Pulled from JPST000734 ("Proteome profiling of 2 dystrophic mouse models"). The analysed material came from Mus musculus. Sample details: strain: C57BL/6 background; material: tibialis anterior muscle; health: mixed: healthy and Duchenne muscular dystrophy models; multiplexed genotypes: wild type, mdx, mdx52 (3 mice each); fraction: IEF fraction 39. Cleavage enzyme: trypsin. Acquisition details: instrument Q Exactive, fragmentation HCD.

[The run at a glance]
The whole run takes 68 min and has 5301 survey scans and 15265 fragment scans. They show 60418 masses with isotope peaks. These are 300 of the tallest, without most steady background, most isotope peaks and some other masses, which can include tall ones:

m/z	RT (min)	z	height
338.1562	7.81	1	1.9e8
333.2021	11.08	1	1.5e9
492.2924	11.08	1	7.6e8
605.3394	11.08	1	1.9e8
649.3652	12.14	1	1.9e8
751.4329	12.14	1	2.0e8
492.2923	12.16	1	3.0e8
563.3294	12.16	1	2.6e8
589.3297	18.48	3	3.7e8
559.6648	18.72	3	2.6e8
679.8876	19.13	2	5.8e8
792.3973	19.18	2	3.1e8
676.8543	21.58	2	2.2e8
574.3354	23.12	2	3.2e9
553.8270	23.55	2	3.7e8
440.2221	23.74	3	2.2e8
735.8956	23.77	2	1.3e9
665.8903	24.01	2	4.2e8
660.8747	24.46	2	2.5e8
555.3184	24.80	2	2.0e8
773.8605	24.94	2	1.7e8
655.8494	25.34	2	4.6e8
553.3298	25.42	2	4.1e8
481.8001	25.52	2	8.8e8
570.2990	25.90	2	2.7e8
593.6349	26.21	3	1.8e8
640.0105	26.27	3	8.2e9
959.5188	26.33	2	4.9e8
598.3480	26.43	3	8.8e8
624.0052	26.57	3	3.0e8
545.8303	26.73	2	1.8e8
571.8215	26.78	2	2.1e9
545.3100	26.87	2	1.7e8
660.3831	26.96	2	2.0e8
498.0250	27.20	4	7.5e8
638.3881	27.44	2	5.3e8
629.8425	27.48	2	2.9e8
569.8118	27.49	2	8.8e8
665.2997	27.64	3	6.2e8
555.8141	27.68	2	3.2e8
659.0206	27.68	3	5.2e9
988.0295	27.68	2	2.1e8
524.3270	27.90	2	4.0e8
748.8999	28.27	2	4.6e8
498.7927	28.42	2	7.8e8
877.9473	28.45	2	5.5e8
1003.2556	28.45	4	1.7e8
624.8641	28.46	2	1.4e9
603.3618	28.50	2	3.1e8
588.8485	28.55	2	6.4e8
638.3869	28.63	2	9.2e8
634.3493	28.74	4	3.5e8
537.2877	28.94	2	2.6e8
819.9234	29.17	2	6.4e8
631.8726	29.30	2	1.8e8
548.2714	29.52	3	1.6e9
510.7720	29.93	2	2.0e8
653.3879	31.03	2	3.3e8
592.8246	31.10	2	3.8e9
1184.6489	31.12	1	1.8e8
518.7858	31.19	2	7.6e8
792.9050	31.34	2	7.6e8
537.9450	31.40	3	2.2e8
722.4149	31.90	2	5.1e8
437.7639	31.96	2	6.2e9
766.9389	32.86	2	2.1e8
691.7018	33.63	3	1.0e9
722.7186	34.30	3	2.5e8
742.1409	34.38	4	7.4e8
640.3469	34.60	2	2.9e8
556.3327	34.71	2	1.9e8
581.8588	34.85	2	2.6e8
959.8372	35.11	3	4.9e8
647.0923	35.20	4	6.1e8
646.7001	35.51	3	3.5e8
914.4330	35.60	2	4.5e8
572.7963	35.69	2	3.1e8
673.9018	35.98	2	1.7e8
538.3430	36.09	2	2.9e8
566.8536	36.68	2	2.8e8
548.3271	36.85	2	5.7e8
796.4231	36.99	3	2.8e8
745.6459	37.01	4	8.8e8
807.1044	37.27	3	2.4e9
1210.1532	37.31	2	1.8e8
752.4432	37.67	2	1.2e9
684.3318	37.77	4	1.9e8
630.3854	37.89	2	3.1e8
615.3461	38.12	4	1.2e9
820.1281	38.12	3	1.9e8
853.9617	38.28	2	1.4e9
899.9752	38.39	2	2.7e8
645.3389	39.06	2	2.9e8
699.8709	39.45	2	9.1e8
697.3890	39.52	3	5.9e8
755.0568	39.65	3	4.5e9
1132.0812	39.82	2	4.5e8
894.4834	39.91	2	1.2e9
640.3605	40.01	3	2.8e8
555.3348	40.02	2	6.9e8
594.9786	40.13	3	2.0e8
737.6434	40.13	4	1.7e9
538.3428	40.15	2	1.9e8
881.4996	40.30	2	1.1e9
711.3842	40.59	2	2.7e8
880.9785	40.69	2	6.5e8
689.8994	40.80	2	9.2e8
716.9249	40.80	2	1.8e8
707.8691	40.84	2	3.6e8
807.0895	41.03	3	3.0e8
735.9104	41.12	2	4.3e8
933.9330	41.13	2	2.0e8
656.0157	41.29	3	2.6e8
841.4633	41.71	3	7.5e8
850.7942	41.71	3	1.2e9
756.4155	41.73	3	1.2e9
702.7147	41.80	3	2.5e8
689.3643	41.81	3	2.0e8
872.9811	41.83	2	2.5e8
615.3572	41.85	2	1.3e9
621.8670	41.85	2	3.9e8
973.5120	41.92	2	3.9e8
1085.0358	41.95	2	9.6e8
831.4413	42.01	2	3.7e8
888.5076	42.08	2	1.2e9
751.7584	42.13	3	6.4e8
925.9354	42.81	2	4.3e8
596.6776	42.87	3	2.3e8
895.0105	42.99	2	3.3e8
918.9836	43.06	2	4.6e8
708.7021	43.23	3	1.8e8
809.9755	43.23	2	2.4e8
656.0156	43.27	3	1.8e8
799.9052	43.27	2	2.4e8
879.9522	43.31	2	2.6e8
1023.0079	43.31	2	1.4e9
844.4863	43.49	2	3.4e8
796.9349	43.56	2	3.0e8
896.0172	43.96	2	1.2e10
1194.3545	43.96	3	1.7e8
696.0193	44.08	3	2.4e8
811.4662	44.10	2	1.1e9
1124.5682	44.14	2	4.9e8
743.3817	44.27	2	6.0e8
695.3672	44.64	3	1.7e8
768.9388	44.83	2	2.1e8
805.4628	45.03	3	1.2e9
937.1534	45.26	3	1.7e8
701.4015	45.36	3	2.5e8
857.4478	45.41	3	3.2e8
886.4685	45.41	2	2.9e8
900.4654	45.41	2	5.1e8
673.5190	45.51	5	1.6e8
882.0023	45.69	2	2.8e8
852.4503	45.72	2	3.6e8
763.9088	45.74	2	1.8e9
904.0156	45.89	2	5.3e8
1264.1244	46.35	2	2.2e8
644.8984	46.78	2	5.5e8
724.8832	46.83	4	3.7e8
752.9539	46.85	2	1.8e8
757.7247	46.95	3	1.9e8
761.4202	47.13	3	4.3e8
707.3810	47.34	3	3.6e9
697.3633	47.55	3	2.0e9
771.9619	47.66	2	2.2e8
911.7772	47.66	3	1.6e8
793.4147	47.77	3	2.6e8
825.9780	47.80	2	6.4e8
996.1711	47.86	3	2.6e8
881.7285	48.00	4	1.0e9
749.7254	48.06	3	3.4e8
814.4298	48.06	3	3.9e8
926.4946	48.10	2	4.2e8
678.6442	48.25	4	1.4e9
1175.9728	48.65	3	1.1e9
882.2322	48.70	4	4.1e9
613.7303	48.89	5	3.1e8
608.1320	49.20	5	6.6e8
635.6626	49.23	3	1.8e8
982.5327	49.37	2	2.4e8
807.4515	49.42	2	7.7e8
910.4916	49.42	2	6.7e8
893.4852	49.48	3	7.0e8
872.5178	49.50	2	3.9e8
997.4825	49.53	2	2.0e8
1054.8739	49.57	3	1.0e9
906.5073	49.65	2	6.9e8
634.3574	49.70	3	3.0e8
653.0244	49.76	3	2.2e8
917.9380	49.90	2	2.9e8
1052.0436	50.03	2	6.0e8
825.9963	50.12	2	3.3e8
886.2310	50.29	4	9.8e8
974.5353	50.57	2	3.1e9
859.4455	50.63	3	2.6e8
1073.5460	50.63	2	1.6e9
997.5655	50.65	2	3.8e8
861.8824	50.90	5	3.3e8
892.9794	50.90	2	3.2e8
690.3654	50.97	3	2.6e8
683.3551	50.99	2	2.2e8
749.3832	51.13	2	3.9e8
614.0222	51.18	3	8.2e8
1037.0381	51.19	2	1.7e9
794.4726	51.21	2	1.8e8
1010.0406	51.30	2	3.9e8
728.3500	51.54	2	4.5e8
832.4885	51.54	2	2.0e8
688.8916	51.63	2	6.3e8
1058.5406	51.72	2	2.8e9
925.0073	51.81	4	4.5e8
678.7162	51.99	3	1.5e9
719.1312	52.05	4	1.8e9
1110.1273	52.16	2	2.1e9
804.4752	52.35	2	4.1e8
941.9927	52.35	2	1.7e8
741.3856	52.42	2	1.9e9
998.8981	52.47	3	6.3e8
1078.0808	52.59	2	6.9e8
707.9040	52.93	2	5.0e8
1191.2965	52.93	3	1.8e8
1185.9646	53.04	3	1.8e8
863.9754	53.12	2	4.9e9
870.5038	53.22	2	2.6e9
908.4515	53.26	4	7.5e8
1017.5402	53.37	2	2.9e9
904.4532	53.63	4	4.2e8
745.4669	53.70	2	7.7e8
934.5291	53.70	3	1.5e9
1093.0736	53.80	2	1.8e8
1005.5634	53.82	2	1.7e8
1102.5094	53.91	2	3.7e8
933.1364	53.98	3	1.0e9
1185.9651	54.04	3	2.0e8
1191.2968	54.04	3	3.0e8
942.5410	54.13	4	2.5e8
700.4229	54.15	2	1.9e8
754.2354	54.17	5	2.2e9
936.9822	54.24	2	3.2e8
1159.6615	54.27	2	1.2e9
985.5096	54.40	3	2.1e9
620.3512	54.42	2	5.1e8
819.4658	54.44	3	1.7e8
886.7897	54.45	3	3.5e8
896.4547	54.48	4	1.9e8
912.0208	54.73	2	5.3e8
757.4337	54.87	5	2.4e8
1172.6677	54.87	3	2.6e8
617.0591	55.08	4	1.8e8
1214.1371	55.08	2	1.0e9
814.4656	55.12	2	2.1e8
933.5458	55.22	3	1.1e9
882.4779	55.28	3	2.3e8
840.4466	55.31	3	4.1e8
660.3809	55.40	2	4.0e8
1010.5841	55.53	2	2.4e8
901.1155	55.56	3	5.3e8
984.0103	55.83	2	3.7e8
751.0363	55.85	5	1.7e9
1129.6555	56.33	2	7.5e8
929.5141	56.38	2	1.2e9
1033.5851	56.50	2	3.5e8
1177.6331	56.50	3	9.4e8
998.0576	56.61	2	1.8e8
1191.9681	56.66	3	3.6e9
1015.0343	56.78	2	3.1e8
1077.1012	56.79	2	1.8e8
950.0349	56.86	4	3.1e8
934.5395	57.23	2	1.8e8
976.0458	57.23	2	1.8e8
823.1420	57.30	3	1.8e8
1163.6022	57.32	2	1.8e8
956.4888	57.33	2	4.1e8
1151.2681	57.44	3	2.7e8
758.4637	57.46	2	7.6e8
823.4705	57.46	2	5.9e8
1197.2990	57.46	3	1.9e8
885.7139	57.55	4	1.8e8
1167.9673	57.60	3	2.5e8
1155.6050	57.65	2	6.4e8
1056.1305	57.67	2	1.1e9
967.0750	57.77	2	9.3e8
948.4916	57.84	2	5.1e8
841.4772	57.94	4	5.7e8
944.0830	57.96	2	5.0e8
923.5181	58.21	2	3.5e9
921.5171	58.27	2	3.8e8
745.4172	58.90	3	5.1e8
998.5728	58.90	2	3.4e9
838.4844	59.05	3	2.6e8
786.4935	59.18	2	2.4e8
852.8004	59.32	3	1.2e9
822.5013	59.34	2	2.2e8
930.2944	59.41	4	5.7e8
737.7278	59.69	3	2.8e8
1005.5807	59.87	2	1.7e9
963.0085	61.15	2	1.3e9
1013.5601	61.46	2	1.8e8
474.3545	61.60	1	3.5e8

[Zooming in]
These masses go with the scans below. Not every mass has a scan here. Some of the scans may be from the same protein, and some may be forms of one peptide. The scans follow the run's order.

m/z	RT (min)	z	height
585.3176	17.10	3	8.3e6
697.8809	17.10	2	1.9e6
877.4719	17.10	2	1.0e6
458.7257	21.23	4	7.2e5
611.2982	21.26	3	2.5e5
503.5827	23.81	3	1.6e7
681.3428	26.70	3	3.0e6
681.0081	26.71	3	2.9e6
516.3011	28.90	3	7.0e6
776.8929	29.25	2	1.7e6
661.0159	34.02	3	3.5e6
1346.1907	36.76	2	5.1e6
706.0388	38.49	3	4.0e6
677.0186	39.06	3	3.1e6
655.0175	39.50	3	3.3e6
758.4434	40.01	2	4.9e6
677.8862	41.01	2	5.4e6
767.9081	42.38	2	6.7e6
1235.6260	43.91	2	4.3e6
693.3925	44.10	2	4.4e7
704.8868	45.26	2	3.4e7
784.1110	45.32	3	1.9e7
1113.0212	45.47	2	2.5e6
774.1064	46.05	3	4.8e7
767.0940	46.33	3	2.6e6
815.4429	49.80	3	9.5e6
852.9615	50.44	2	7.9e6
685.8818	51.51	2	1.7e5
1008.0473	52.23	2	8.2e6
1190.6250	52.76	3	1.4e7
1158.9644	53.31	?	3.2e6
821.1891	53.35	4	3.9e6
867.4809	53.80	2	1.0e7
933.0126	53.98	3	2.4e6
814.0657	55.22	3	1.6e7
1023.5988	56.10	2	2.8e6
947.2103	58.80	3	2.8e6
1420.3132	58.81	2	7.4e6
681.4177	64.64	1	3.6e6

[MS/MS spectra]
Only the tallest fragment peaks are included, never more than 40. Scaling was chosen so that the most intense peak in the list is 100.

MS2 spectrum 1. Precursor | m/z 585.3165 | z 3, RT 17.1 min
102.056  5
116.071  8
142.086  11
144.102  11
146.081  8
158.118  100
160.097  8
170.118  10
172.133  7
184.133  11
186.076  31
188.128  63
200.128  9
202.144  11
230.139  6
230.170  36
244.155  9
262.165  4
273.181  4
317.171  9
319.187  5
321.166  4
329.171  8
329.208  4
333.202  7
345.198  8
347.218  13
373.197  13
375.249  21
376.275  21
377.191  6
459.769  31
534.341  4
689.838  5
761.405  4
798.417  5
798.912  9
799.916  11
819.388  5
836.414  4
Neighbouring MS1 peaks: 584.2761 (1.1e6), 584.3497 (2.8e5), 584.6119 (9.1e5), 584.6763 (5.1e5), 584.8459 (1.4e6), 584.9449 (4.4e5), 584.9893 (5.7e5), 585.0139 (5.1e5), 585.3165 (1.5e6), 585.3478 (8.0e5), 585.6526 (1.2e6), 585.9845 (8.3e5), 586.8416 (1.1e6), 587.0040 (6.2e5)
Match: (tmt)-DK(tmt)TDQGC(cam)DK(tmt) (confidence 90%)
Identified fragments:
230.170: tag ion
345.198: b1
376.275: y1
459.769: b4++
689.838: b8++
819.388: y5-NH3
836.414: y5

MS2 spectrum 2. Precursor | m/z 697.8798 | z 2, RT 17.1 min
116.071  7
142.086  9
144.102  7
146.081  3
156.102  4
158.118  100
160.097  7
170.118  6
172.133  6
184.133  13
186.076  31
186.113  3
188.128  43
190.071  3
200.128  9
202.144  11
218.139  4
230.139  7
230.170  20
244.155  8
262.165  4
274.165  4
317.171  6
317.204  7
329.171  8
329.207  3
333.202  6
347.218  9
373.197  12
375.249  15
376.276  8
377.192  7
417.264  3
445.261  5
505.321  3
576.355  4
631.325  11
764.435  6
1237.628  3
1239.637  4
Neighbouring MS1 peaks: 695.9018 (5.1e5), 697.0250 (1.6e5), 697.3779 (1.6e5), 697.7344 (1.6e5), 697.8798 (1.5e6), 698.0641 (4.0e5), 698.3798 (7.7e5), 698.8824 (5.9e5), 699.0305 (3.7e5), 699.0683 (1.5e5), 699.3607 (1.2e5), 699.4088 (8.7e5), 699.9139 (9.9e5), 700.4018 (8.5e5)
Match: (tmt)-SQADSTAEK(tmt) (confidence 90%)
Identified fragments:
230.170: tag ion
317.204: b1
376.276: y1
417.264: a2
445.261: b2
505.321: y2
576.355: y3
631.325: b4
764.435: y5

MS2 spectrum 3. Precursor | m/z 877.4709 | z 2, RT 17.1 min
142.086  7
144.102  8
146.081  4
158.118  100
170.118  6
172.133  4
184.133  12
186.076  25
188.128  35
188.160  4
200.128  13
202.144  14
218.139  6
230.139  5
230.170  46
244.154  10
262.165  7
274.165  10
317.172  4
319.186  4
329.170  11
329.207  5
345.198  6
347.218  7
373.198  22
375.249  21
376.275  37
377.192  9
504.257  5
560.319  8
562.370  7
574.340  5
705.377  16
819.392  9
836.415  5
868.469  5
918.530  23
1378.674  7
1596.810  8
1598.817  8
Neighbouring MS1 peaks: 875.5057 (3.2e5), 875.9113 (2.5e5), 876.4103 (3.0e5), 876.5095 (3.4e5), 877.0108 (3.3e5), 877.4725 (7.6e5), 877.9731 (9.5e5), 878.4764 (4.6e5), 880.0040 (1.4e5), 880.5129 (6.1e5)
The same neutral mass as scan 1, at another charge and at about the same time. Recurring here: that scan's b1, y1 and y5.
Match: (tmt)-DK(tmt)TDQGC(cam)DK(tmt) (confidence 90%)
Identified fragments:
230.170: tag ion
345.198: b1
376.275: y1
705.377: y8++
819.392: y5-NH3
836.415: y5
868.469: p-H2O++
918.530: b4
1378.674: b8

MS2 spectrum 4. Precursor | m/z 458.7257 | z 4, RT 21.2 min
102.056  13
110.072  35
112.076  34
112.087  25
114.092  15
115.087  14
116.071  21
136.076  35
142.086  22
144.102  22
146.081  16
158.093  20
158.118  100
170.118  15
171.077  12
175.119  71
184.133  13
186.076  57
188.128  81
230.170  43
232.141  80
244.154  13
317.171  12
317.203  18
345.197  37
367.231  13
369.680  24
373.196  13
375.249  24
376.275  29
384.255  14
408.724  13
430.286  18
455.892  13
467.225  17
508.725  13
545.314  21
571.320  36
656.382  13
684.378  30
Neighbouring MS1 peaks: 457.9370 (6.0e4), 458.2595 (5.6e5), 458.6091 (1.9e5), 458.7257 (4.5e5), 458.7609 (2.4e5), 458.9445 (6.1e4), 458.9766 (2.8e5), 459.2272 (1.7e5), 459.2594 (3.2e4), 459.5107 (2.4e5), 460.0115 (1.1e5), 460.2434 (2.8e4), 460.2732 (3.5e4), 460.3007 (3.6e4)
Match: (tmt)-SIDRDYDRDYER (confidence 99%)
Identified fragments:
102.056: imm E
112.087: imm R-NH3
136.076: imm Y
158.093: y1-NH3
175.119: y1
230.170: tag ion
317.203: b1
369.680: y5++
408.724: b5++
430.286: b2
455.892: b9+++
467.225: y3
508.725: y7++
545.314: b3

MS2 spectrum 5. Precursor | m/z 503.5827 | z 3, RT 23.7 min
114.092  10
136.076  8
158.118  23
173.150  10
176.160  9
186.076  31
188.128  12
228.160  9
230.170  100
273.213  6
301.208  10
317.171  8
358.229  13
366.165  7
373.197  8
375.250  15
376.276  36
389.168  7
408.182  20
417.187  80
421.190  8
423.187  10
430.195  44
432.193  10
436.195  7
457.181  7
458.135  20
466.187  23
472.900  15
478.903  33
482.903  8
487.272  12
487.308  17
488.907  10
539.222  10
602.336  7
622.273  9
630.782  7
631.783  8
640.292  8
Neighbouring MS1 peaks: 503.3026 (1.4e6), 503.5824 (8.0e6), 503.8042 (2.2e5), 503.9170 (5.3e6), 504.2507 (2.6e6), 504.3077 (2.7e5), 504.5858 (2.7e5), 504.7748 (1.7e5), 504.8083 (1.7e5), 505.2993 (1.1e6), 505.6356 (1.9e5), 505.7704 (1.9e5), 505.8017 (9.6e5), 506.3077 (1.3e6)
Match: unknown

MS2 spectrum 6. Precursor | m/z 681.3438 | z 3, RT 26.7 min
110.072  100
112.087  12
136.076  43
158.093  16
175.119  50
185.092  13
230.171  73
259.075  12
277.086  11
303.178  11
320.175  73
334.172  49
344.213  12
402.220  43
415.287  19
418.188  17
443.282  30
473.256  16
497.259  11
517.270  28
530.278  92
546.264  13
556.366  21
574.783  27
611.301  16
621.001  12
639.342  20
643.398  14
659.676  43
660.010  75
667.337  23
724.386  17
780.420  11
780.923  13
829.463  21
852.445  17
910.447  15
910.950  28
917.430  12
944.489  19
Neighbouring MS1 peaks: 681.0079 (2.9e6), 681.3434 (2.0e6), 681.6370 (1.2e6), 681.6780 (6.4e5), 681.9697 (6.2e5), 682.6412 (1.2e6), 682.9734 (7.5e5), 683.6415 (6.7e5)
Match: (tmt)-GGVLSADDK(tmt)EEM(ox)C(cam)R with an M+1 precursor (confidence 99%)
Identified fragments:
112.087: imm R-NH3
158.093: y1-NH3
175.119: y1
230.171: tag ion
344.213: b2
415.287: a3
418.188: y3-CH4SO
443.282: b3
556.366: b4
643.398: b5
659.676: p-CH4SO+++
660.010: p-CH4SO+++ M+1
780.420: b11++
780.923: b11++ M+1
829.463: b7
944.489: b8

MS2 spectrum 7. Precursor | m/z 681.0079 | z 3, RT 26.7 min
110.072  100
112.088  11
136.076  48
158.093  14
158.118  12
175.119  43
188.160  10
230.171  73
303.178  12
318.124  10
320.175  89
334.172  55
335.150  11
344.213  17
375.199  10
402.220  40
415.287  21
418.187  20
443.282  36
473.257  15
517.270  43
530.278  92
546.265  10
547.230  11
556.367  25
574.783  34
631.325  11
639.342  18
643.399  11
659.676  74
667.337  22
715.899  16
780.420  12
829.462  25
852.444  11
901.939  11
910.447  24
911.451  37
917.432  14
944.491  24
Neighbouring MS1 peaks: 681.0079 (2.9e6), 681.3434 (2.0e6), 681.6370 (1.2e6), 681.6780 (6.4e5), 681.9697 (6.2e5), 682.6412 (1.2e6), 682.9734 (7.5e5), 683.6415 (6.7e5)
Match: (tmt)-GGVLSADDK(tmt)EEM(ox)C(cam)R (confidence 99%)
Identified fragments:
112.088: imm R-NH3
158.093: y1-NH3
175.119: y1
230.171: tag ion
318.124: y2-NH3
335.150: y2
344.213: b2
415.287: a3
418.187: y3-CH4SO
443.282: b3
547.230: y4-CH4SO
556.367: b4
643.399: b5
659.676: p-CH4SO+++
715.899: b10++
780.420: b11++
829.462: b7
944.491: b8

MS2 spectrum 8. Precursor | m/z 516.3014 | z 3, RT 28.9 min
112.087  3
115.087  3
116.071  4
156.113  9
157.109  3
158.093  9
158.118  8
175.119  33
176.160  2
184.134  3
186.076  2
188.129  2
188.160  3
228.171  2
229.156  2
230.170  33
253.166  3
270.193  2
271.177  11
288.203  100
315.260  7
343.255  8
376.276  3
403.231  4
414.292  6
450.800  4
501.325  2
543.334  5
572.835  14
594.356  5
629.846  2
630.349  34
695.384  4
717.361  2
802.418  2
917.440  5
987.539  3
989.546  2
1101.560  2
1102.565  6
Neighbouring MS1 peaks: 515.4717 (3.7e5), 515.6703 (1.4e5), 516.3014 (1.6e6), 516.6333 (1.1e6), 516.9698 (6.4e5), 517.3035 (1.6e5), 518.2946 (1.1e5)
Match: (tmt)-IAEK(tmt)EDDLR (confidence 99%)
Identified fragments:
112.087: imm R-NH3
157.109: y1-H2O
158.093: y1-NH3
175.119: y1
230.170: tag ion
270.193: y2-H2O
271.177: y2-NH3
288.203: y2
315.260: a1
343.255: b1
403.231: y3
414.292: b2
450.800: b4++
543.334: b3
572.835: b6++
630.349: b7++
717.361: int(K(tmt)EDD)
987.539: y6-NH3

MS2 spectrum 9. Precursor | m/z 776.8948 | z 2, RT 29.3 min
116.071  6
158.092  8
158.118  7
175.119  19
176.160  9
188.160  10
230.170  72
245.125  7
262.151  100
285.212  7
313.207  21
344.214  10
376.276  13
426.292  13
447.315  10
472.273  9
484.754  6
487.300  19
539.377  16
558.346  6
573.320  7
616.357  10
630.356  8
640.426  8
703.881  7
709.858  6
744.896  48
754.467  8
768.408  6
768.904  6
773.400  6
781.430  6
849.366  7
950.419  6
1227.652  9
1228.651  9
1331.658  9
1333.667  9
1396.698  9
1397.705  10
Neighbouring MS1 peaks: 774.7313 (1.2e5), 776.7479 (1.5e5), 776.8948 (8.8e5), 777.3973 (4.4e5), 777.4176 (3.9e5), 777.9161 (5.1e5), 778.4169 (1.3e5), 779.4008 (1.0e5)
Match: (tmt)-M(ox)LLTNTQEDSR (confidence 90%)
Identified fragments:
158.092: y1-NH3
175.119: y1
230.170: tag ion
245.125: y2-NH3
262.151: y2
426.292: b2-CH4SO
472.273: b2-H2O
539.377: b3-CH4SO
640.426: b4-CH4SO
744.896: p-CH4SO++
754.467: b5-CH4SO
849.366: y7
950.419: y8

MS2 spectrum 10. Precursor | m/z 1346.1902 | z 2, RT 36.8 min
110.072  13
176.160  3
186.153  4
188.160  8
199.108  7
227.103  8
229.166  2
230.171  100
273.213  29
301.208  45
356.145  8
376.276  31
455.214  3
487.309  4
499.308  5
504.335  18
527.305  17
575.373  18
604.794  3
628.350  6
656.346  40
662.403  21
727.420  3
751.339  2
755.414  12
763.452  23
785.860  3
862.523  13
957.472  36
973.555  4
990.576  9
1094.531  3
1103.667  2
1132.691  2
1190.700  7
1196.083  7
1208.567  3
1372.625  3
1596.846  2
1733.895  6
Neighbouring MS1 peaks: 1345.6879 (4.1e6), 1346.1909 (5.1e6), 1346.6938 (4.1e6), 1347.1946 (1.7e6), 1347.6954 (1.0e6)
Match: (tmt)-APEEVSDHNYESIQVTSAQK(tmt) with an M+1 precursor (confidence 99%)
Identified fragments:
110.072: imm H
199.108: int(PE-CO)
227.103: int(PE)
230.171: tag ion
273.213: a1
301.208: b1
356.145: int(PEE)
376.276: y1
455.214: int(PEEV)
487.309: y2-NH3
499.308: a3
504.335: y2
527.305: b3
575.373: y3
628.350: a4
656.346: b4
662.403: y4
727.420: a5
755.414: b5
763.452: y5
862.523: y6
957.472: b7
973.555: y7-NH3
990.576: y7
1094.531: b8
1103.667: y8
1190.700: y9
1208.567: b9
1596.846: y12
1733.895: y13

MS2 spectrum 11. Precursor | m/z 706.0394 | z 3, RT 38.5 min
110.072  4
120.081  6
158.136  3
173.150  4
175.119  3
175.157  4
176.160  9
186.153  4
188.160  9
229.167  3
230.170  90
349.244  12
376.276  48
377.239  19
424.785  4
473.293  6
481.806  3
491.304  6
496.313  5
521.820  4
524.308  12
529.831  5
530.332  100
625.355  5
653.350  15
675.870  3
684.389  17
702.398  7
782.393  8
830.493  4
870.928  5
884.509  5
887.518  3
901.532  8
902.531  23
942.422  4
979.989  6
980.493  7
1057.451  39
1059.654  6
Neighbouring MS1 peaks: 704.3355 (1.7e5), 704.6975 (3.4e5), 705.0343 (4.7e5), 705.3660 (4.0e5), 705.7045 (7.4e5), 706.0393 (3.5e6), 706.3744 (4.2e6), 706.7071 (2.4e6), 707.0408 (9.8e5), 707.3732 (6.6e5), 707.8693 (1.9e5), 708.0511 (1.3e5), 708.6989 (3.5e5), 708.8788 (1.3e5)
Match: (tmt)-FFEEC(cam)DPNK(tmt)DK(tmt) (confidence 99%)
Identified fragments:
120.081: imm F
230.170: tag ion
349.244: a1
376.276: y1
377.239: b1
424.785: y3++
473.293: y2-H2O
481.806: y4++
491.304: y2
496.313: a2
521.820: y5-NH3++
524.308: b2
530.332: y5++
625.355: a3
653.350: b3
684.389: int(DPNK(tmt))
782.393: b4
870.928: b10++
942.422: b5
1057.451: b6
1059.654: y5

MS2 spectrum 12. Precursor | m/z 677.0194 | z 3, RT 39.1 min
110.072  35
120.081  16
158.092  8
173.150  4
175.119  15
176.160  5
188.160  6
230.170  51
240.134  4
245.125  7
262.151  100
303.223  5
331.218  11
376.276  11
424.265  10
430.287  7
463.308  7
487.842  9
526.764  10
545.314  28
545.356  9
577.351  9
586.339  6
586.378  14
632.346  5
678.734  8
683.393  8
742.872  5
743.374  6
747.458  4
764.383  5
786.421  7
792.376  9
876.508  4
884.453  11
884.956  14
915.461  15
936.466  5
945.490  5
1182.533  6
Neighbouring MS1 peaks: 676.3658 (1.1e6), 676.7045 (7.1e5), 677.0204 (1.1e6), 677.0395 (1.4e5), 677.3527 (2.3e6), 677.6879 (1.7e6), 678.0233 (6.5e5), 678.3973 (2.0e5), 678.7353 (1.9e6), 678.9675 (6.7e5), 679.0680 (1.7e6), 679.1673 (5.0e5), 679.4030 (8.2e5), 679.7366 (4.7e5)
Match: (tmt)-TVDSC(cam)FQDLK(tmt)DSR (confidence 99%)
Identified fragments:
120.081: imm F
158.092: y1-NH3
175.119: y1
230.170: tag ion
245.125: y2-NH3
262.151: y2
303.223: a1
331.218: b1
424.265: y5++
430.287: b2
545.314: b3
586.378: int(DLK(tmt))
632.346: b4
742.872: y10++
743.374: y10++ M+1
764.383: a5
792.376: b5
884.453: b11++
884.956: b11++ M+1
1182.533: b8

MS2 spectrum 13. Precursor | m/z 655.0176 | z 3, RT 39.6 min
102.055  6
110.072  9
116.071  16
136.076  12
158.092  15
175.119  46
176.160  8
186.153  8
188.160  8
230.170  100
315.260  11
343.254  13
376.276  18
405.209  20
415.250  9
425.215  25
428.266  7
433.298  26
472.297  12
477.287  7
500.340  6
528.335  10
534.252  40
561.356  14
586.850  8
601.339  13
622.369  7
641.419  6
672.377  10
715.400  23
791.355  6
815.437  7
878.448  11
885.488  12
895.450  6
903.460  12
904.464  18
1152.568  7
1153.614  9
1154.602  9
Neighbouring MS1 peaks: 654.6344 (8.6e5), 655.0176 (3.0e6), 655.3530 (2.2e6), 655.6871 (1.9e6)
Match: (tmt)-LEEAE(me)K(tmt)AADESE(me)R (confidence 85%)
Identified fragments:
102.055: imm E
158.092: y1-NH3
175.119: y1
230.170: tag ion
315.260: a1
343.254: b1
405.209: y3
472.297: b2
500.340: int(K(tmt)AA)
534.252: y4
586.850: b6++
601.339: b3
622.369: b7++
672.377: b4
715.400: b9++
791.355: y7
815.437: b5

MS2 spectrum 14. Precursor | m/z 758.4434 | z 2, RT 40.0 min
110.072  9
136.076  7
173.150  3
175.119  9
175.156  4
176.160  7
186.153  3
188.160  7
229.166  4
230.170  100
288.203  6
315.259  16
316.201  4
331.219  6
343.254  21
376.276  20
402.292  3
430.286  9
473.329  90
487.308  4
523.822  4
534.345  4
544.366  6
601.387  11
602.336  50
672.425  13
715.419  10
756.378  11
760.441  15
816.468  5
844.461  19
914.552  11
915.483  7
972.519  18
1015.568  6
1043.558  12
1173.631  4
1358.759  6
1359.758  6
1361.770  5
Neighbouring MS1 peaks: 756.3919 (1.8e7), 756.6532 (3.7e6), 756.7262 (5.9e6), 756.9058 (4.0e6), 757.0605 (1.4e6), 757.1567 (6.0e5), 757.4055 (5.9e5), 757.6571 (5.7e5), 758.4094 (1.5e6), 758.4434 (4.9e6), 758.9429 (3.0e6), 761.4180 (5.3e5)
Match: (tmt)-LSGDLEAGAPK(tmt) (confidence 99%)
Identified fragments:
230.170: tag ion
315.259: a1
343.254: b1
376.276: y1
402.292: a2
430.286: b2
473.329: y2
487.308: b3
544.366: y3
601.387: y4
602.336: b4
672.425: y5
715.419: b5
816.468: a6
844.461: b6
914.552: y7
972.519: b8
1015.568: a9
1043.558: b9
1173.631: y10

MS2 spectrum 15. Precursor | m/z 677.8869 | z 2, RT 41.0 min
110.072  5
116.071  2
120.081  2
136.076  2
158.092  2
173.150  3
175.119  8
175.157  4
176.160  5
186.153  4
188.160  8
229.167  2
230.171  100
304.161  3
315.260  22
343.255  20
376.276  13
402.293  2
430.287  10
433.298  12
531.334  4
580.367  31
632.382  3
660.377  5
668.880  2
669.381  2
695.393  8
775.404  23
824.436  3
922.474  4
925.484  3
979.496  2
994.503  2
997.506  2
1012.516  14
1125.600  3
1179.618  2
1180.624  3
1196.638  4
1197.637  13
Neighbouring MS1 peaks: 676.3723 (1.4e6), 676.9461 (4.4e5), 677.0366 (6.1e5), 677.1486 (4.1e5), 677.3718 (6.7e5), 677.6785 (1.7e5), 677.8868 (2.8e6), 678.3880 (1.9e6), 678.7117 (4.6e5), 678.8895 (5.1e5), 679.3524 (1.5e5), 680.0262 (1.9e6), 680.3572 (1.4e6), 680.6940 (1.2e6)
Match: (tmt)-ISTEDFGK(tmt) (confidence 99%)
Identified fragments:
120.081: imm F
230.171: tag ion
315.260: a1
343.255: b1
376.276: y1
402.293: a2
430.287: b2
433.298: y2
531.334: b3
580.367: y3
632.382: a4
660.377: b4
668.880: p-H2O++
669.381: p-H2O++ M+1
695.393: y4
775.404: b5
824.436: y5
922.474: b6
925.484: y6
979.496: b7
994.503: y7-H2O
1012.516: y7

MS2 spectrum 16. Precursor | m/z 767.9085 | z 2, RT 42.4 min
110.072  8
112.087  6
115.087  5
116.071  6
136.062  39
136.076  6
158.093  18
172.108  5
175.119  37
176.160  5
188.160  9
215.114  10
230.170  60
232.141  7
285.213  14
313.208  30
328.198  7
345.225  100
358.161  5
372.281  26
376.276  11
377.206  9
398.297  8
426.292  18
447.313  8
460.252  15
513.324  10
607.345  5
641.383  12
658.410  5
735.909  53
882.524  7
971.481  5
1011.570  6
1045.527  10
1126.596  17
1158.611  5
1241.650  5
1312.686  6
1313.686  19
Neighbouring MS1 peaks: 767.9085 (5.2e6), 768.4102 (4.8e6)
Match: (tmt)-M(ox)ISQQLEDLGR (confidence 99%)
Identified fragments:
112.087: imm R-NH3
158.093: y1-NH3
175.119: y1
215.114: y2-NH3
230.170: tag ion
232.141: y2
328.198: y3-NH3
345.225: y3
358.161: int(LED)
377.206: b1
426.292: b2-CH4SO
460.252: y4
513.324: b3-CH4SO
641.383: b4-CH4SO
735.909: p-CH4SO++
882.524: b6-CH4SO
1011.570: b7-CH4SO
1045.527: y9
1126.596: b8-CH4SO
1158.611: y10

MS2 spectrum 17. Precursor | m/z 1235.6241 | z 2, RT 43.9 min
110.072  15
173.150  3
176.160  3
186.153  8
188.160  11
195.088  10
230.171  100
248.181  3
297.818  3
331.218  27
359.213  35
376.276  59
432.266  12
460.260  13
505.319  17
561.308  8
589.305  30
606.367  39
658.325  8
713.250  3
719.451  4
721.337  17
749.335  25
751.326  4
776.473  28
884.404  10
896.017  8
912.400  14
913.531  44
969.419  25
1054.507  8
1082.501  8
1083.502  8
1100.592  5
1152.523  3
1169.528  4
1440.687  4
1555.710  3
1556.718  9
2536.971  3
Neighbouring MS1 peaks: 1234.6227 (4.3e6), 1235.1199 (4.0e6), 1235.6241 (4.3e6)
Match: (tmt)-ETEC(cam)YGLSSLADHGITEK(tmt) with an M+2 precursor (confidence 99%)
Identified fragments:
110.072: imm H
195.088: int(HG)
230.171: tag ion
331.218: a1
359.213: b1
376.276: y1
432.266: a2
460.260: b2
505.319: y2
561.308: a3
589.305: b3
606.367: y3
719.451: y4
721.337: a4
749.335: b4
776.473: y5
884.404: a5
912.400: b5
913.531: y6
969.419: b6
1054.507: a7
1082.501: b7
1083.502: b7 M+1
1169.528: b8
1440.687: b11
1555.710: b12
1556.718: b12 M+1

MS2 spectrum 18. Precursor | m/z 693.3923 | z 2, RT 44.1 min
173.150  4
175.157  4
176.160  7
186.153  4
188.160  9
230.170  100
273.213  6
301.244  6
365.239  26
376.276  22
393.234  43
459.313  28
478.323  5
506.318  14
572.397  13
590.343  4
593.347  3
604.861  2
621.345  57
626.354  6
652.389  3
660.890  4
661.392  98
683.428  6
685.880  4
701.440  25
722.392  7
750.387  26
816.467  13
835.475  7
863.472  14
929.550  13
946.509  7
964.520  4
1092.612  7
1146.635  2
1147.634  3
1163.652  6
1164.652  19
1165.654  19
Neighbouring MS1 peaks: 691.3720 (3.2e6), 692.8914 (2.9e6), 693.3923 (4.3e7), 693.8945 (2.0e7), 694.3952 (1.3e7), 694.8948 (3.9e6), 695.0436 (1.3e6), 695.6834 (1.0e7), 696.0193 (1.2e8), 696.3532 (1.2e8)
Match: (tmt)-YLDELM(ox)K(tmt) (confidence 99%)
Identified fragments:
230.170: tag ion
365.239: a1
376.276: y1
393.234: b1
459.313: y2-CH4SO
478.323: a2
506.318: b2
572.397: y3-CH4SO
593.347: a3
621.345: b3
661.392: p-CH4SO++
701.440: y4-CH4SO
722.392: a4
750.387: b4
816.467: y5-CH4SO
835.475: a5
863.472: b5
929.550: y6-CH4SO
946.509: b6-CH4SO

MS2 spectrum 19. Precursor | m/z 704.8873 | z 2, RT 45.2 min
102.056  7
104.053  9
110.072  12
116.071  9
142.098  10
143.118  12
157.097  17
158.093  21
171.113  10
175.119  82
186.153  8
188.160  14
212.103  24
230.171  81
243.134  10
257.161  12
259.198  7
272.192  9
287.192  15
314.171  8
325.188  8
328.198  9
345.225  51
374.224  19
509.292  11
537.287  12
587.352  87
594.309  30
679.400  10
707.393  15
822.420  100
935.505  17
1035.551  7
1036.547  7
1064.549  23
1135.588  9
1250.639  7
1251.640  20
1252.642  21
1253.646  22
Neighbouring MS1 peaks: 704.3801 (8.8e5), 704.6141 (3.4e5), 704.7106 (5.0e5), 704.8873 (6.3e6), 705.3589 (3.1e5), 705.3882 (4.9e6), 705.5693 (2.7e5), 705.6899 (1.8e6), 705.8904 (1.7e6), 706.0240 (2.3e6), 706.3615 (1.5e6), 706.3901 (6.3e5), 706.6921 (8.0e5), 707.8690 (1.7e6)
Match: (tmt)-GSYGLDLEAVR (confidence 99%)
Identified fragments:
102.056: imm E
143.118: int(GL-CO)
158.093: y1-NH3
171.113: int(GL)
175.119: y1
230.171: tag ion
243.134: int(LE)
257.161: y2-NH3
259.198: a1
287.192: b1
314.171: int(LEA)
328.198: y3-NH3
345.225: y3
374.224: b2
509.292: a3
537.287: b3
587.352: y5
594.309: b4
679.400: a5
707.393: b5
822.420: b6
935.505: b7
1035.551: y9
1036.547: a8
1064.549: b8
1135.588: b9

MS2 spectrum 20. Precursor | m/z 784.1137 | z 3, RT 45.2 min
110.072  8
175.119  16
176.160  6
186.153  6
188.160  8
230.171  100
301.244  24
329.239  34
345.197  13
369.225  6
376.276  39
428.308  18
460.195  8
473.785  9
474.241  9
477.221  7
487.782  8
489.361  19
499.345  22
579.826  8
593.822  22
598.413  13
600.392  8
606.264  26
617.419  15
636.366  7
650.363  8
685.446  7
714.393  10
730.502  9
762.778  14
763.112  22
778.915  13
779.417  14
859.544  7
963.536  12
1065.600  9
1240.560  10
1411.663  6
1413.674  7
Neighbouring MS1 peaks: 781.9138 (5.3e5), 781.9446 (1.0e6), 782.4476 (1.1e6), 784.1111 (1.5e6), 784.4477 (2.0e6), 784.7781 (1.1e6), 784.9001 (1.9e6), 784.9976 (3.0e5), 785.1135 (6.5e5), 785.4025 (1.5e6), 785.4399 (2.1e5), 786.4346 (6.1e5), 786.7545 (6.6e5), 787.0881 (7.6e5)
Match: (tmt)-DEE(me)K(tmt)M(ox)ELQEIQLK(tmt) (confidence 40%); or (tmt)-DEE(me)K(tmt)M(ox)EIQEIQLK(tmt) (confidence 40%)
Identified fragments for the first candidate:
230.171: tag ion
345.197: b1
376.276: y1
474.241: b2
487.782: b4++
489.361: y2
600.392: y3-NH3
617.419: y3
730.502: y4
762.778: p-CH4SO+++
763.112: p-CH4SO+++ M+1
859.544: y5

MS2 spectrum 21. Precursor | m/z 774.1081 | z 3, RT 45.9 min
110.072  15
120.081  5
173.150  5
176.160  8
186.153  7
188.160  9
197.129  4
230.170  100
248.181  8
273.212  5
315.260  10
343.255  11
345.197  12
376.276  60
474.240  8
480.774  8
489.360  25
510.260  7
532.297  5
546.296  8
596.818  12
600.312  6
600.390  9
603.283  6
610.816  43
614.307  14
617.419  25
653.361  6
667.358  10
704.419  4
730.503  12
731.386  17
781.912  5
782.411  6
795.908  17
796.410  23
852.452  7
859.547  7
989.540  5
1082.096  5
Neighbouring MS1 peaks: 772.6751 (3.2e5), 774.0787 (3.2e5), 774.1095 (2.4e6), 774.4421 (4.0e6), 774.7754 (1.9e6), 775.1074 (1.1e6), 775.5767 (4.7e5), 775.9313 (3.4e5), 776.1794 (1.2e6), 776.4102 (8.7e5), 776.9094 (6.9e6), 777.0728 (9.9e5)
Match: (tmt)-DEEK(tmt)MELQEIQLK(tmt) (confidence 50%); or (tmt)-DEEK(tmt)MEIQEIQLK(tmt) (confidence 50%)
Identified fragments for the first candidate:
230.170: tag ion
345.197: b1
376.276: y1
474.240: b2
480.774: b4++
489.360: y2
546.296: b5++
600.390: y3-NH3
603.283: b3
610.816: b6++
617.419: y3
667.358: b7++
730.503: y4
731.386: b8++
795.908: b9++
796.410: b9++ M+1
852.452: b10++
859.547: y5

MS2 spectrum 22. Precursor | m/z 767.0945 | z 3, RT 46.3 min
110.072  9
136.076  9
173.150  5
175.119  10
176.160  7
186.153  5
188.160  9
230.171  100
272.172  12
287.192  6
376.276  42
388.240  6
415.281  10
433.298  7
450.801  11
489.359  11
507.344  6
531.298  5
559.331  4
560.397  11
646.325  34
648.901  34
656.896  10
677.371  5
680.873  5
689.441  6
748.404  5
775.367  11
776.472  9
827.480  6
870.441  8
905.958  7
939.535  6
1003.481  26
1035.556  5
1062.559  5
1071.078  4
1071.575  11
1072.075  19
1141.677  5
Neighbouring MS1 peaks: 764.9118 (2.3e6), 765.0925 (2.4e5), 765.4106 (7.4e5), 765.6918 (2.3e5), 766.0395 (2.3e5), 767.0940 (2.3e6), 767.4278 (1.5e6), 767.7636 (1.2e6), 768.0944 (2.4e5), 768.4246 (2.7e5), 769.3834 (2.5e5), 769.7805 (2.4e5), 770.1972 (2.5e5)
Match: (tmt)-GTE(me)DELDK(tmt)YSEALK(tmt) (confidence 90%)
Identified fragments:
136.076: imm Y
230.171: tag ion
287.192: b1
376.276: y1
388.240: b2
489.359: y2
531.298: b3
560.397: y3
646.325: b4
648.901: y7++
680.873: b8++
689.441: y4
775.367: b5
776.472: y5
827.480: y10++
870.441: b11++
905.958: b12++
939.535: y6
1003.481: b7

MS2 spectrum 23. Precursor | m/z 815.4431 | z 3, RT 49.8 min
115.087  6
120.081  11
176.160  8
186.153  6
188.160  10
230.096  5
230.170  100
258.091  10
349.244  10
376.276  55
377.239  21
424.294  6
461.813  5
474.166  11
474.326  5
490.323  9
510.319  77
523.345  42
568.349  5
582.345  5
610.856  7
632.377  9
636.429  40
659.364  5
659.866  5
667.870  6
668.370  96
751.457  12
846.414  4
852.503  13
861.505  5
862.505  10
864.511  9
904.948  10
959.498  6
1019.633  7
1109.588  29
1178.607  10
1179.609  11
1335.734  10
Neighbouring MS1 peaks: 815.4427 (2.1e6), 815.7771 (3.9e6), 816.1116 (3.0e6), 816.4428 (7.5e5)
Match: (tmt)-FLK(tmt)GDGSGDPC(cam)TDLFK(tmt) (confidence 99%)
Identified fragments:
120.081: imm F
230.096: int(PC(cam)-CO)
230.170: tag ion
258.091: int(PC(cam))
349.244: a1
376.276: y1
377.239: b1
424.294: b3++
474.166: int(DPC(cam)T)
490.323: b2
510.319: b5++
523.345: y2
582.345: b7++
610.856: b8++
636.429: y3
659.364: b9-H2O++
659.866: b9-H2O++ M+1
668.370: b9++
751.457: y4
852.503: y5
904.948: b13++
1019.633: b5
1109.588: y7
1335.734: b9

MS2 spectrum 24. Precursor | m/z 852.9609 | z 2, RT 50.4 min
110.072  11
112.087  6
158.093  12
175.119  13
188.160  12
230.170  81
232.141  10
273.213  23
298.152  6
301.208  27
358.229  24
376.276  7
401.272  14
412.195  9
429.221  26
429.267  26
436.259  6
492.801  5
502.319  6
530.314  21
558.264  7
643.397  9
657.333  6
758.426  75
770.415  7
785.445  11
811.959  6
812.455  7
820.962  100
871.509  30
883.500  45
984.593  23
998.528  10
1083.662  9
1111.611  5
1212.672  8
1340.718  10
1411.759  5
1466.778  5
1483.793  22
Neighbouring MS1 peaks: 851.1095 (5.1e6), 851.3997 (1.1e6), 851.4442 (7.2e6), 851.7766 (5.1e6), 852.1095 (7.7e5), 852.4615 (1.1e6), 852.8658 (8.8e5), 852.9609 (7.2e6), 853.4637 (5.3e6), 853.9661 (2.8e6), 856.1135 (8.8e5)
Match: (tmt)-AGATLDILVENM(ox)GR (confidence 99%)
Identified fragments:
112.087: imm R-NH3
158.093: y1-NH3
175.119: y1
230.170: tag ion
232.141: y2
273.213: a1
301.208: b1
358.229: b2
401.272: a3
429.221: y4-CH4SO
429.267: b3
502.319: a4
530.314: b4
558.264: y5-CH4SO
643.397: b5
657.333: y6-CH4SO
758.426: b6
770.415: y7-CH4SO
820.962: p-CH4SO++
871.509: b7
883.500: y8-CH4SO
984.593: b8
998.528: y9-CH4SO
1083.662: b9
1111.611: y10-CH4SO
1340.718: y13-CH4SO

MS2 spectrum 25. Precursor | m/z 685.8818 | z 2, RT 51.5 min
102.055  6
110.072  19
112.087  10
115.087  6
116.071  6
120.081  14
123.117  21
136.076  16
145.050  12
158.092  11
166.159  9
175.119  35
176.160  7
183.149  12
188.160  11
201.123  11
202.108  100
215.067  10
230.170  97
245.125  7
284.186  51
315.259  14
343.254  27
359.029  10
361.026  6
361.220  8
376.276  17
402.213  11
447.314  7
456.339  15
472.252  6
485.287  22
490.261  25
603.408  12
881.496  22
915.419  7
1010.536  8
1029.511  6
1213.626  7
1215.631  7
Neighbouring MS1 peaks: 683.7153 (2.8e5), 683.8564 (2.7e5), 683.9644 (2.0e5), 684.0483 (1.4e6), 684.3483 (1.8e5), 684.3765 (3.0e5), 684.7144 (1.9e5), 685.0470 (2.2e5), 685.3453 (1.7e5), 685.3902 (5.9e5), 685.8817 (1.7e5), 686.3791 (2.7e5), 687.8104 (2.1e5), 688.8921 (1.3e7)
Match: (tmt)-LIFYDEVSR (confidence 99%)
Identified fragments:
102.055: imm E
112.087: imm R-NH3
120.081: imm F
136.076: imm Y
158.092: y1-NH3
175.119: y1
230.170: tag ion
245.125: y2-NH3
315.259: a1
343.254: b1
361.220: y3
456.339: b2
472.252: y4-H2O
490.261: y4
603.408: b3
881.496: b5
915.419: y7
1010.536: b6

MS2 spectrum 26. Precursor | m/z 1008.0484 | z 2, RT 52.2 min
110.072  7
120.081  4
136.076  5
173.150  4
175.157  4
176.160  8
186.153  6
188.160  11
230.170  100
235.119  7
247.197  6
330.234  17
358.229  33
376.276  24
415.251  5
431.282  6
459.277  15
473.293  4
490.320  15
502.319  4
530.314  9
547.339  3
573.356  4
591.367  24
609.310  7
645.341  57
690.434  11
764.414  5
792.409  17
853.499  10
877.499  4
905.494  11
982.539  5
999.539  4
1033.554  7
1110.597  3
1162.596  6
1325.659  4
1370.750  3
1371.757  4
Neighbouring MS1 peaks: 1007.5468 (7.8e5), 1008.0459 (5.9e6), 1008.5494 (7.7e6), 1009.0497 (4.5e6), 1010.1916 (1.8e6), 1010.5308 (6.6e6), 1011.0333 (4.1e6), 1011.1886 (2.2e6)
Match: (tmt)-QTADFLQEYVTNK(tmt) (confidence 99%)
Identified fragments:
120.081: imm F
136.076: imm Y
230.170: tag ion
330.234: a1
358.229: b1
376.276: y1
431.282: a2
459.277: b2
473.293: y2-NH3
490.320: y2
502.319: a3
530.314: b3
573.356: y3-H2O
591.367: y3
645.341: b4
690.434: y4
764.414: a5
792.409: b5
853.499: y5
877.499: a6
905.494: b6
982.539: y6
999.539: p-NH3++
1033.554: b7
1110.597: y7
1162.596: b8
1325.659: b9
1370.750: y9
1371.757: y9 M+1

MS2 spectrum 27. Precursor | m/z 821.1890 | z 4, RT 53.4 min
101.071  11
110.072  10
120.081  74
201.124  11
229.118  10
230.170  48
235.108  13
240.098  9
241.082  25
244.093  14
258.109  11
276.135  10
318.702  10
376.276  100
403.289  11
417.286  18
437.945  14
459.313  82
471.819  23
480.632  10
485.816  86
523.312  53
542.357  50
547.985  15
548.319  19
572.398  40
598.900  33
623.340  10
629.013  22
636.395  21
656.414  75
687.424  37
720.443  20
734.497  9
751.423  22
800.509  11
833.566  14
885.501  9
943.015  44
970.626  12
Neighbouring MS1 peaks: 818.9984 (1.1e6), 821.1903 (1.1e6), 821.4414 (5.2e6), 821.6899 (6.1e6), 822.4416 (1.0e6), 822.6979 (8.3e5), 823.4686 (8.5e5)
Match: (tmt)-K(tmt)FVHLLDQSDQDFQEELDLM(ox)K(tmt) (confidence 99%)
Identified fragments:
101.071: imm Q
110.072: imm H
120.081: imm F
201.124: int(LD-CO)
229.118: int(LD)
230.170: tag ion
240.098: int(QE-H2O)
244.093: int(DQ)
258.109: int(QE)
276.135: int(FQ)
318.702: y3++
376.276: y1
417.286: b3++
437.945: b7+++
459.313: y2-CH4SO
480.632: b8+++
485.816: b4++
523.312: y2
542.357: b5++
547.985: b10+++
548.319: b10+++ M+1
572.398: y3-CH4SO
598.900: b6++
629.013: b12+++
636.395: y3
656.414: b7++
687.424: y4-CH4SO
720.443: b8++
734.497: b2
751.423: y4
800.509: y5-CH4SO
833.566: b3
885.501: b11++
943.015: b12++
970.626: b4

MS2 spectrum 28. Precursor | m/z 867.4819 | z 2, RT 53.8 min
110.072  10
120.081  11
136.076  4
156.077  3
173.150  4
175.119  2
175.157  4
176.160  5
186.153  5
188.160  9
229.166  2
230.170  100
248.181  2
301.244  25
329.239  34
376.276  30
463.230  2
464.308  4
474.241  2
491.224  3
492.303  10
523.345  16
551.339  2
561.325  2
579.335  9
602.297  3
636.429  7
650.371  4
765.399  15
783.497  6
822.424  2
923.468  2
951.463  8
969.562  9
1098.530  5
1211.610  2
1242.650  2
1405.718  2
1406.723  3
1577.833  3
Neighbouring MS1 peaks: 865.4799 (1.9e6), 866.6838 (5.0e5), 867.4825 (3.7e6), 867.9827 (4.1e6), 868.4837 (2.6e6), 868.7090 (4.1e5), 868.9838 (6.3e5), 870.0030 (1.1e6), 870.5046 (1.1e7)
Match: (tmt)-VYSADGEFLFK(tmt) (confidence 99%)
Identified fragments:
120.081: imm F
136.076: imm Y
230.170: tag ion
301.244: a1
329.239: b1
376.276: y1
464.308: a2
492.303: b2
523.345: y2
551.339: a3
561.325: b3-H2O
579.335: b3
636.429: y3
650.371: b4
765.399: b5
783.497: y4
822.424: b6
923.468: a7
951.463: b7
969.562: y6
1098.530: b8
1211.610: b9
1242.650: y9
1405.718: y10
1406.723: y10 M+1

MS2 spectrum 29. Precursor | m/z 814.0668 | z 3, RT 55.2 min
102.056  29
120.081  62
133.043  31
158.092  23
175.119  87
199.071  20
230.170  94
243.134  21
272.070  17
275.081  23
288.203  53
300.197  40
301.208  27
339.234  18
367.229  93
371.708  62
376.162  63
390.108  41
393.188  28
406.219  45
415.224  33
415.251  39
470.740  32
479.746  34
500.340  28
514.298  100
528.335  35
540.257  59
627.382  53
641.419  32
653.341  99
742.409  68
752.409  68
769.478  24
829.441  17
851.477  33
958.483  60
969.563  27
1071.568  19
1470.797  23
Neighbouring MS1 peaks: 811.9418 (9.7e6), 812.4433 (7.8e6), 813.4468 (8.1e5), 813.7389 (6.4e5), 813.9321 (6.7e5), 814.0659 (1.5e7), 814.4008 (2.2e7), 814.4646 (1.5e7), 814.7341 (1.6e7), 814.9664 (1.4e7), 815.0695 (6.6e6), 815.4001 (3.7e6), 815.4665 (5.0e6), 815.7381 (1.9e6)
Match: (tmt)-HFIDSELEC(cam)NDVVLFW(diox)R (confidence 90%)
Identified fragments:
102.056: imm E
120.081: imm F
133.043: imm C(cam)
158.092: y1-NH3
175.119: y1
230.170: tag ion
243.134: int(EL)
275.081: int(C(cam)N)
339.234: a1
367.229: b1
371.708: b4++
376.162: y2-NH3
390.108: int(C(cam)ND)
393.188: y2
406.219: b5-H2O++
415.224: b5++
470.740: b6-H2O++
479.746: b6++
514.298: b2
540.257: y3
627.382: b3
653.341: y4
742.409: b4
752.409: y5
829.441: b5
851.477: y6
958.483: b6
1071.568: b7

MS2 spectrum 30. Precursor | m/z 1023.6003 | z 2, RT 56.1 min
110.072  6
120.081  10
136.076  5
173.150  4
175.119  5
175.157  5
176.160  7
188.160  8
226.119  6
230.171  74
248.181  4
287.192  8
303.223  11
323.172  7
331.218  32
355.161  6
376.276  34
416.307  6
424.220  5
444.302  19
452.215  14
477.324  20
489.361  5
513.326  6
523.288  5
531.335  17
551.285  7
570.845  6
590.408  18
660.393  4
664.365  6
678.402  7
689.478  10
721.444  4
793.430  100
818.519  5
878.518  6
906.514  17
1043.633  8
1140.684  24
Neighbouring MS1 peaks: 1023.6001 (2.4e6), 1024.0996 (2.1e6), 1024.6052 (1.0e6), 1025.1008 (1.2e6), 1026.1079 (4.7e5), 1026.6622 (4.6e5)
Match: (tmt)-TISFDIPPQEVLTK(tmt) (confidence 99%)
Identified fragments:
120.081: imm F
226.119: int(PQ)
230.171: tag ion
303.223: a1
323.172: int(PPQ)
331.218: b1
355.161: int(PQE)
376.276: y1
416.307: a2
444.302: b2
452.215: int(PPQE)
477.324: y2
513.326: b3-H2O
531.335: b3
551.285: int(PPQEV)
570.845: y8++
590.408: y3
660.393: b4-H2O
664.365: int(PPQEVL)
678.402: b4
689.478: y4
793.430: b5
818.519: y5
878.518: a6
906.514: b6
1043.633: y7
1140.684: y8

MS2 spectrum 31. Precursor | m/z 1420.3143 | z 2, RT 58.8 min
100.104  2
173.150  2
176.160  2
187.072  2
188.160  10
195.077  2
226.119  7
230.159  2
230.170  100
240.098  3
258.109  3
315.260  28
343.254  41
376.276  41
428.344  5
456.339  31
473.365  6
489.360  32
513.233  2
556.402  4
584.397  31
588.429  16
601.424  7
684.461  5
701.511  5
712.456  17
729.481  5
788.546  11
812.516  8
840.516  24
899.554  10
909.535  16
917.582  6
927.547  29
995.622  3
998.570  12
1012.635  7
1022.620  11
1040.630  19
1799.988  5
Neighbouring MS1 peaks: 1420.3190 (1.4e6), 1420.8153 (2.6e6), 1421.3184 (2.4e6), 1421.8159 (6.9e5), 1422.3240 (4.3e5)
Match: (tmt)-LLQQQSLPQTGEQELESLVLK(tmt) (confidence 99%)
Identified fragments:
187.072: int(GE)
226.119: int(PQ)
230.170: tag ion
240.098: int(EQ-H2O)
258.109: int(EQ)
315.260: a1
343.254: b1
376.276: y1
428.344: a2
456.339: b2
489.360: y2
513.233: int(PQTGE)
556.402: a3
584.397: b3
588.429: y3
684.461: a4
701.511: y4
712.456: b4
788.546: y5
812.516: a5
840.516: b5
899.554: a6
909.535: b6-H2O
917.582: y6
927.547: b6
1012.635: a7
1022.620: b7-H2O
1040.630: b7
1799.988: y14

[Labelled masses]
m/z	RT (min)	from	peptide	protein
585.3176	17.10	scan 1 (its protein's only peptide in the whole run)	(tmt)-DK(tmt)TDQGC(cam)DK(tmt)	Rasa4 (rests on one peptide)
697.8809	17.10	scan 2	(tmt)-SQADSTAEK(tmt)	Ppp1r12b
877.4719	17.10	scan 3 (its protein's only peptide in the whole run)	(tmt)-DK(tmt)TDQGC(cam)DK(tmt)	Rasa4 (rests on one peptide)
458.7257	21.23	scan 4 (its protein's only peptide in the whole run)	(tmt)-SIDRDYDRDYER	Tjp2 (rests on one peptide)
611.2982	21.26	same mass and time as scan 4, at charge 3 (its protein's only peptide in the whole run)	(tmt)-SIDRDYDRDYER	Tjp2 (rests on one peptide)
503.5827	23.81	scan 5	unassigned	-
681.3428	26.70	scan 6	(tmt)-GGVLSADDK(tmt)EEM(ox)C(cam)R with an M+1 precursor	Vps13d
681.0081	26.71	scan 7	(tmt)-GGVLSADDK(tmt)EEM(ox)C(cam)R	Vps13d
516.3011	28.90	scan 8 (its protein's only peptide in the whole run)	(tmt)-IAEK(tmt)EDDLR	Golga4 (rests on one peptide)
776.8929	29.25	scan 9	(tmt)-M(ox)LLTNTQEDSR	Vps13d
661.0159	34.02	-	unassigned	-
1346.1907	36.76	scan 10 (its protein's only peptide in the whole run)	(tmt)-APEEVSDHNYESIQVTSAQK(tmt) with an M+1 precursor	Ech1 (rests on one peptide)
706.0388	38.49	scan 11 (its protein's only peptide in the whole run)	(tmt)-FFEEC(cam)DPNK(tmt)DK(tmt)	Sparcl1 (rests on one peptide)
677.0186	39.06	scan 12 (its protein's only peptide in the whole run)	(tmt)-TVDSC(cam)FQDLK(tmt)DSR	Lztfl1 (rests on one peptide)
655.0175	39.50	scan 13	(tmt)-LEEAE(me)K(tmt)AADESE(me)R	Tpm1 (or a close relative)
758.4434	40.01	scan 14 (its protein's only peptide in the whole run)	(tmt)-LSGDLEAGAPK(tmt)	Tcof1 (rests on one peptide)
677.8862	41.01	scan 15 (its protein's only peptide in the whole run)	(tmt)-ISTEDFGK(tmt)	Ap4e1 (rests on one peptide)
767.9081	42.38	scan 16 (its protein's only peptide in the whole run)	(tmt)-M(ox)ISQQLEDLGR	Utrn (rests on one peptide)
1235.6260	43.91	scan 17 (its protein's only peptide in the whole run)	(tmt)-ETEC(cam)YGLSSLADHGITEK(tmt) with an M+2 precursor	Ppp1r3a (rests on one peptide)
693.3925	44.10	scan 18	(tmt)-YLDELM(ox)K(tmt)	Iqgap1
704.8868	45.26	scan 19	(tmt)-GSYGLDLEAVR	Inppl1
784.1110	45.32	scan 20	(tmt)-DEE(me)K(tmt)M(ox)ELQEIQLK(tmt) (I or L uncertain)	Tpm1 (or a close relative)
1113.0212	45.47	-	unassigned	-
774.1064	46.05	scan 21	(tmt)-DEEK(tmt)MELQEIQLK(tmt) (I or L uncertain)	Tpm1 (or a close relative)
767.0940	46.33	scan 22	(tmt)-GTE(me)DELDK(tmt)YSEALK(tmt)	Tpm1 (or a close relative)
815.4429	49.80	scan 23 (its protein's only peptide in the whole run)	(tmt)-FLK(tmt)GDGSGDPC(cam)TDLFK(tmt)	Triap1 (rests on one peptide)
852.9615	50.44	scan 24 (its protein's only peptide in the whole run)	(tmt)-AGATLDILVENM(ox)GR	Glb1 (rests on one peptide)
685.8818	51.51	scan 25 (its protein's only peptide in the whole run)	(tmt)-LIFYDEVSR	Stk11ip (rests on one peptide)
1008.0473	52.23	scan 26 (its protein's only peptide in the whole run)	(tmt)-QTADFLQEYVTNK(tmt)	Akap8l (rests on one peptide)
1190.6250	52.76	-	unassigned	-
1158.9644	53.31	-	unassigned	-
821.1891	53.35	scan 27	(tmt)-K(tmt)FVHLLDQSDQDFQEELDLM(ox)K(tmt)	Iqgap1
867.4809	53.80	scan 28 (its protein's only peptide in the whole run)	(tmt)-VYSADGEFLFK(tmt)	Trim3 (rests on one peptide)
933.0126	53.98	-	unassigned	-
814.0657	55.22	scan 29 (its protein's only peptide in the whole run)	(tmt)-HFIDSELEC(cam)NDVVLFW(diox)R	Opa1 (rests on one peptide)
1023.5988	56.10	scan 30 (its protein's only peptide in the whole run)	(tmt)-TISFDIPPQEVLTK(tmt)	Stom (rests on one peptide)
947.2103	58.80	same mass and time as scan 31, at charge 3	(tmt)-LLQQQSLPQTGEQELESLVLK(tmt)	Inppl1
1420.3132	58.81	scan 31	(tmt)-LLQQQSLPQTGEQELESLVLK(tmt)	Inppl1
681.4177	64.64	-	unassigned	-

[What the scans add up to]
- Scans 6, 7 and 9: 2 peptides of Vacuolar protein sorting 13D (Vps13d, B1ART2). These scans cover residues 363-376 and 740-750 of its 4390 residues.
- Scans 13, 20, 21 and 22: 3 peptides of Tropomyosin alpha-1 chain (Tpm1, P58771). These scans cover residues 52-65, 113-125 and 137-149 of its 284 residues. Each could also come from a close relative.
- Scans 18 and 27: 2 peptides of Ras GTPase-activating-like protein IQGAP1 (Iqgap1, Q9JKF1). These scans cover residues 497-503 and 871-891 of its 1657 residues.
- Scans 19 and 31: 2 peptides of Phosphatidylinositol 3,4,5-trisphosphate 5-phosphatase 2 (Inppl1, Q6P549). These scans cover residues 188-198 and 247-267 of its 1257 residues.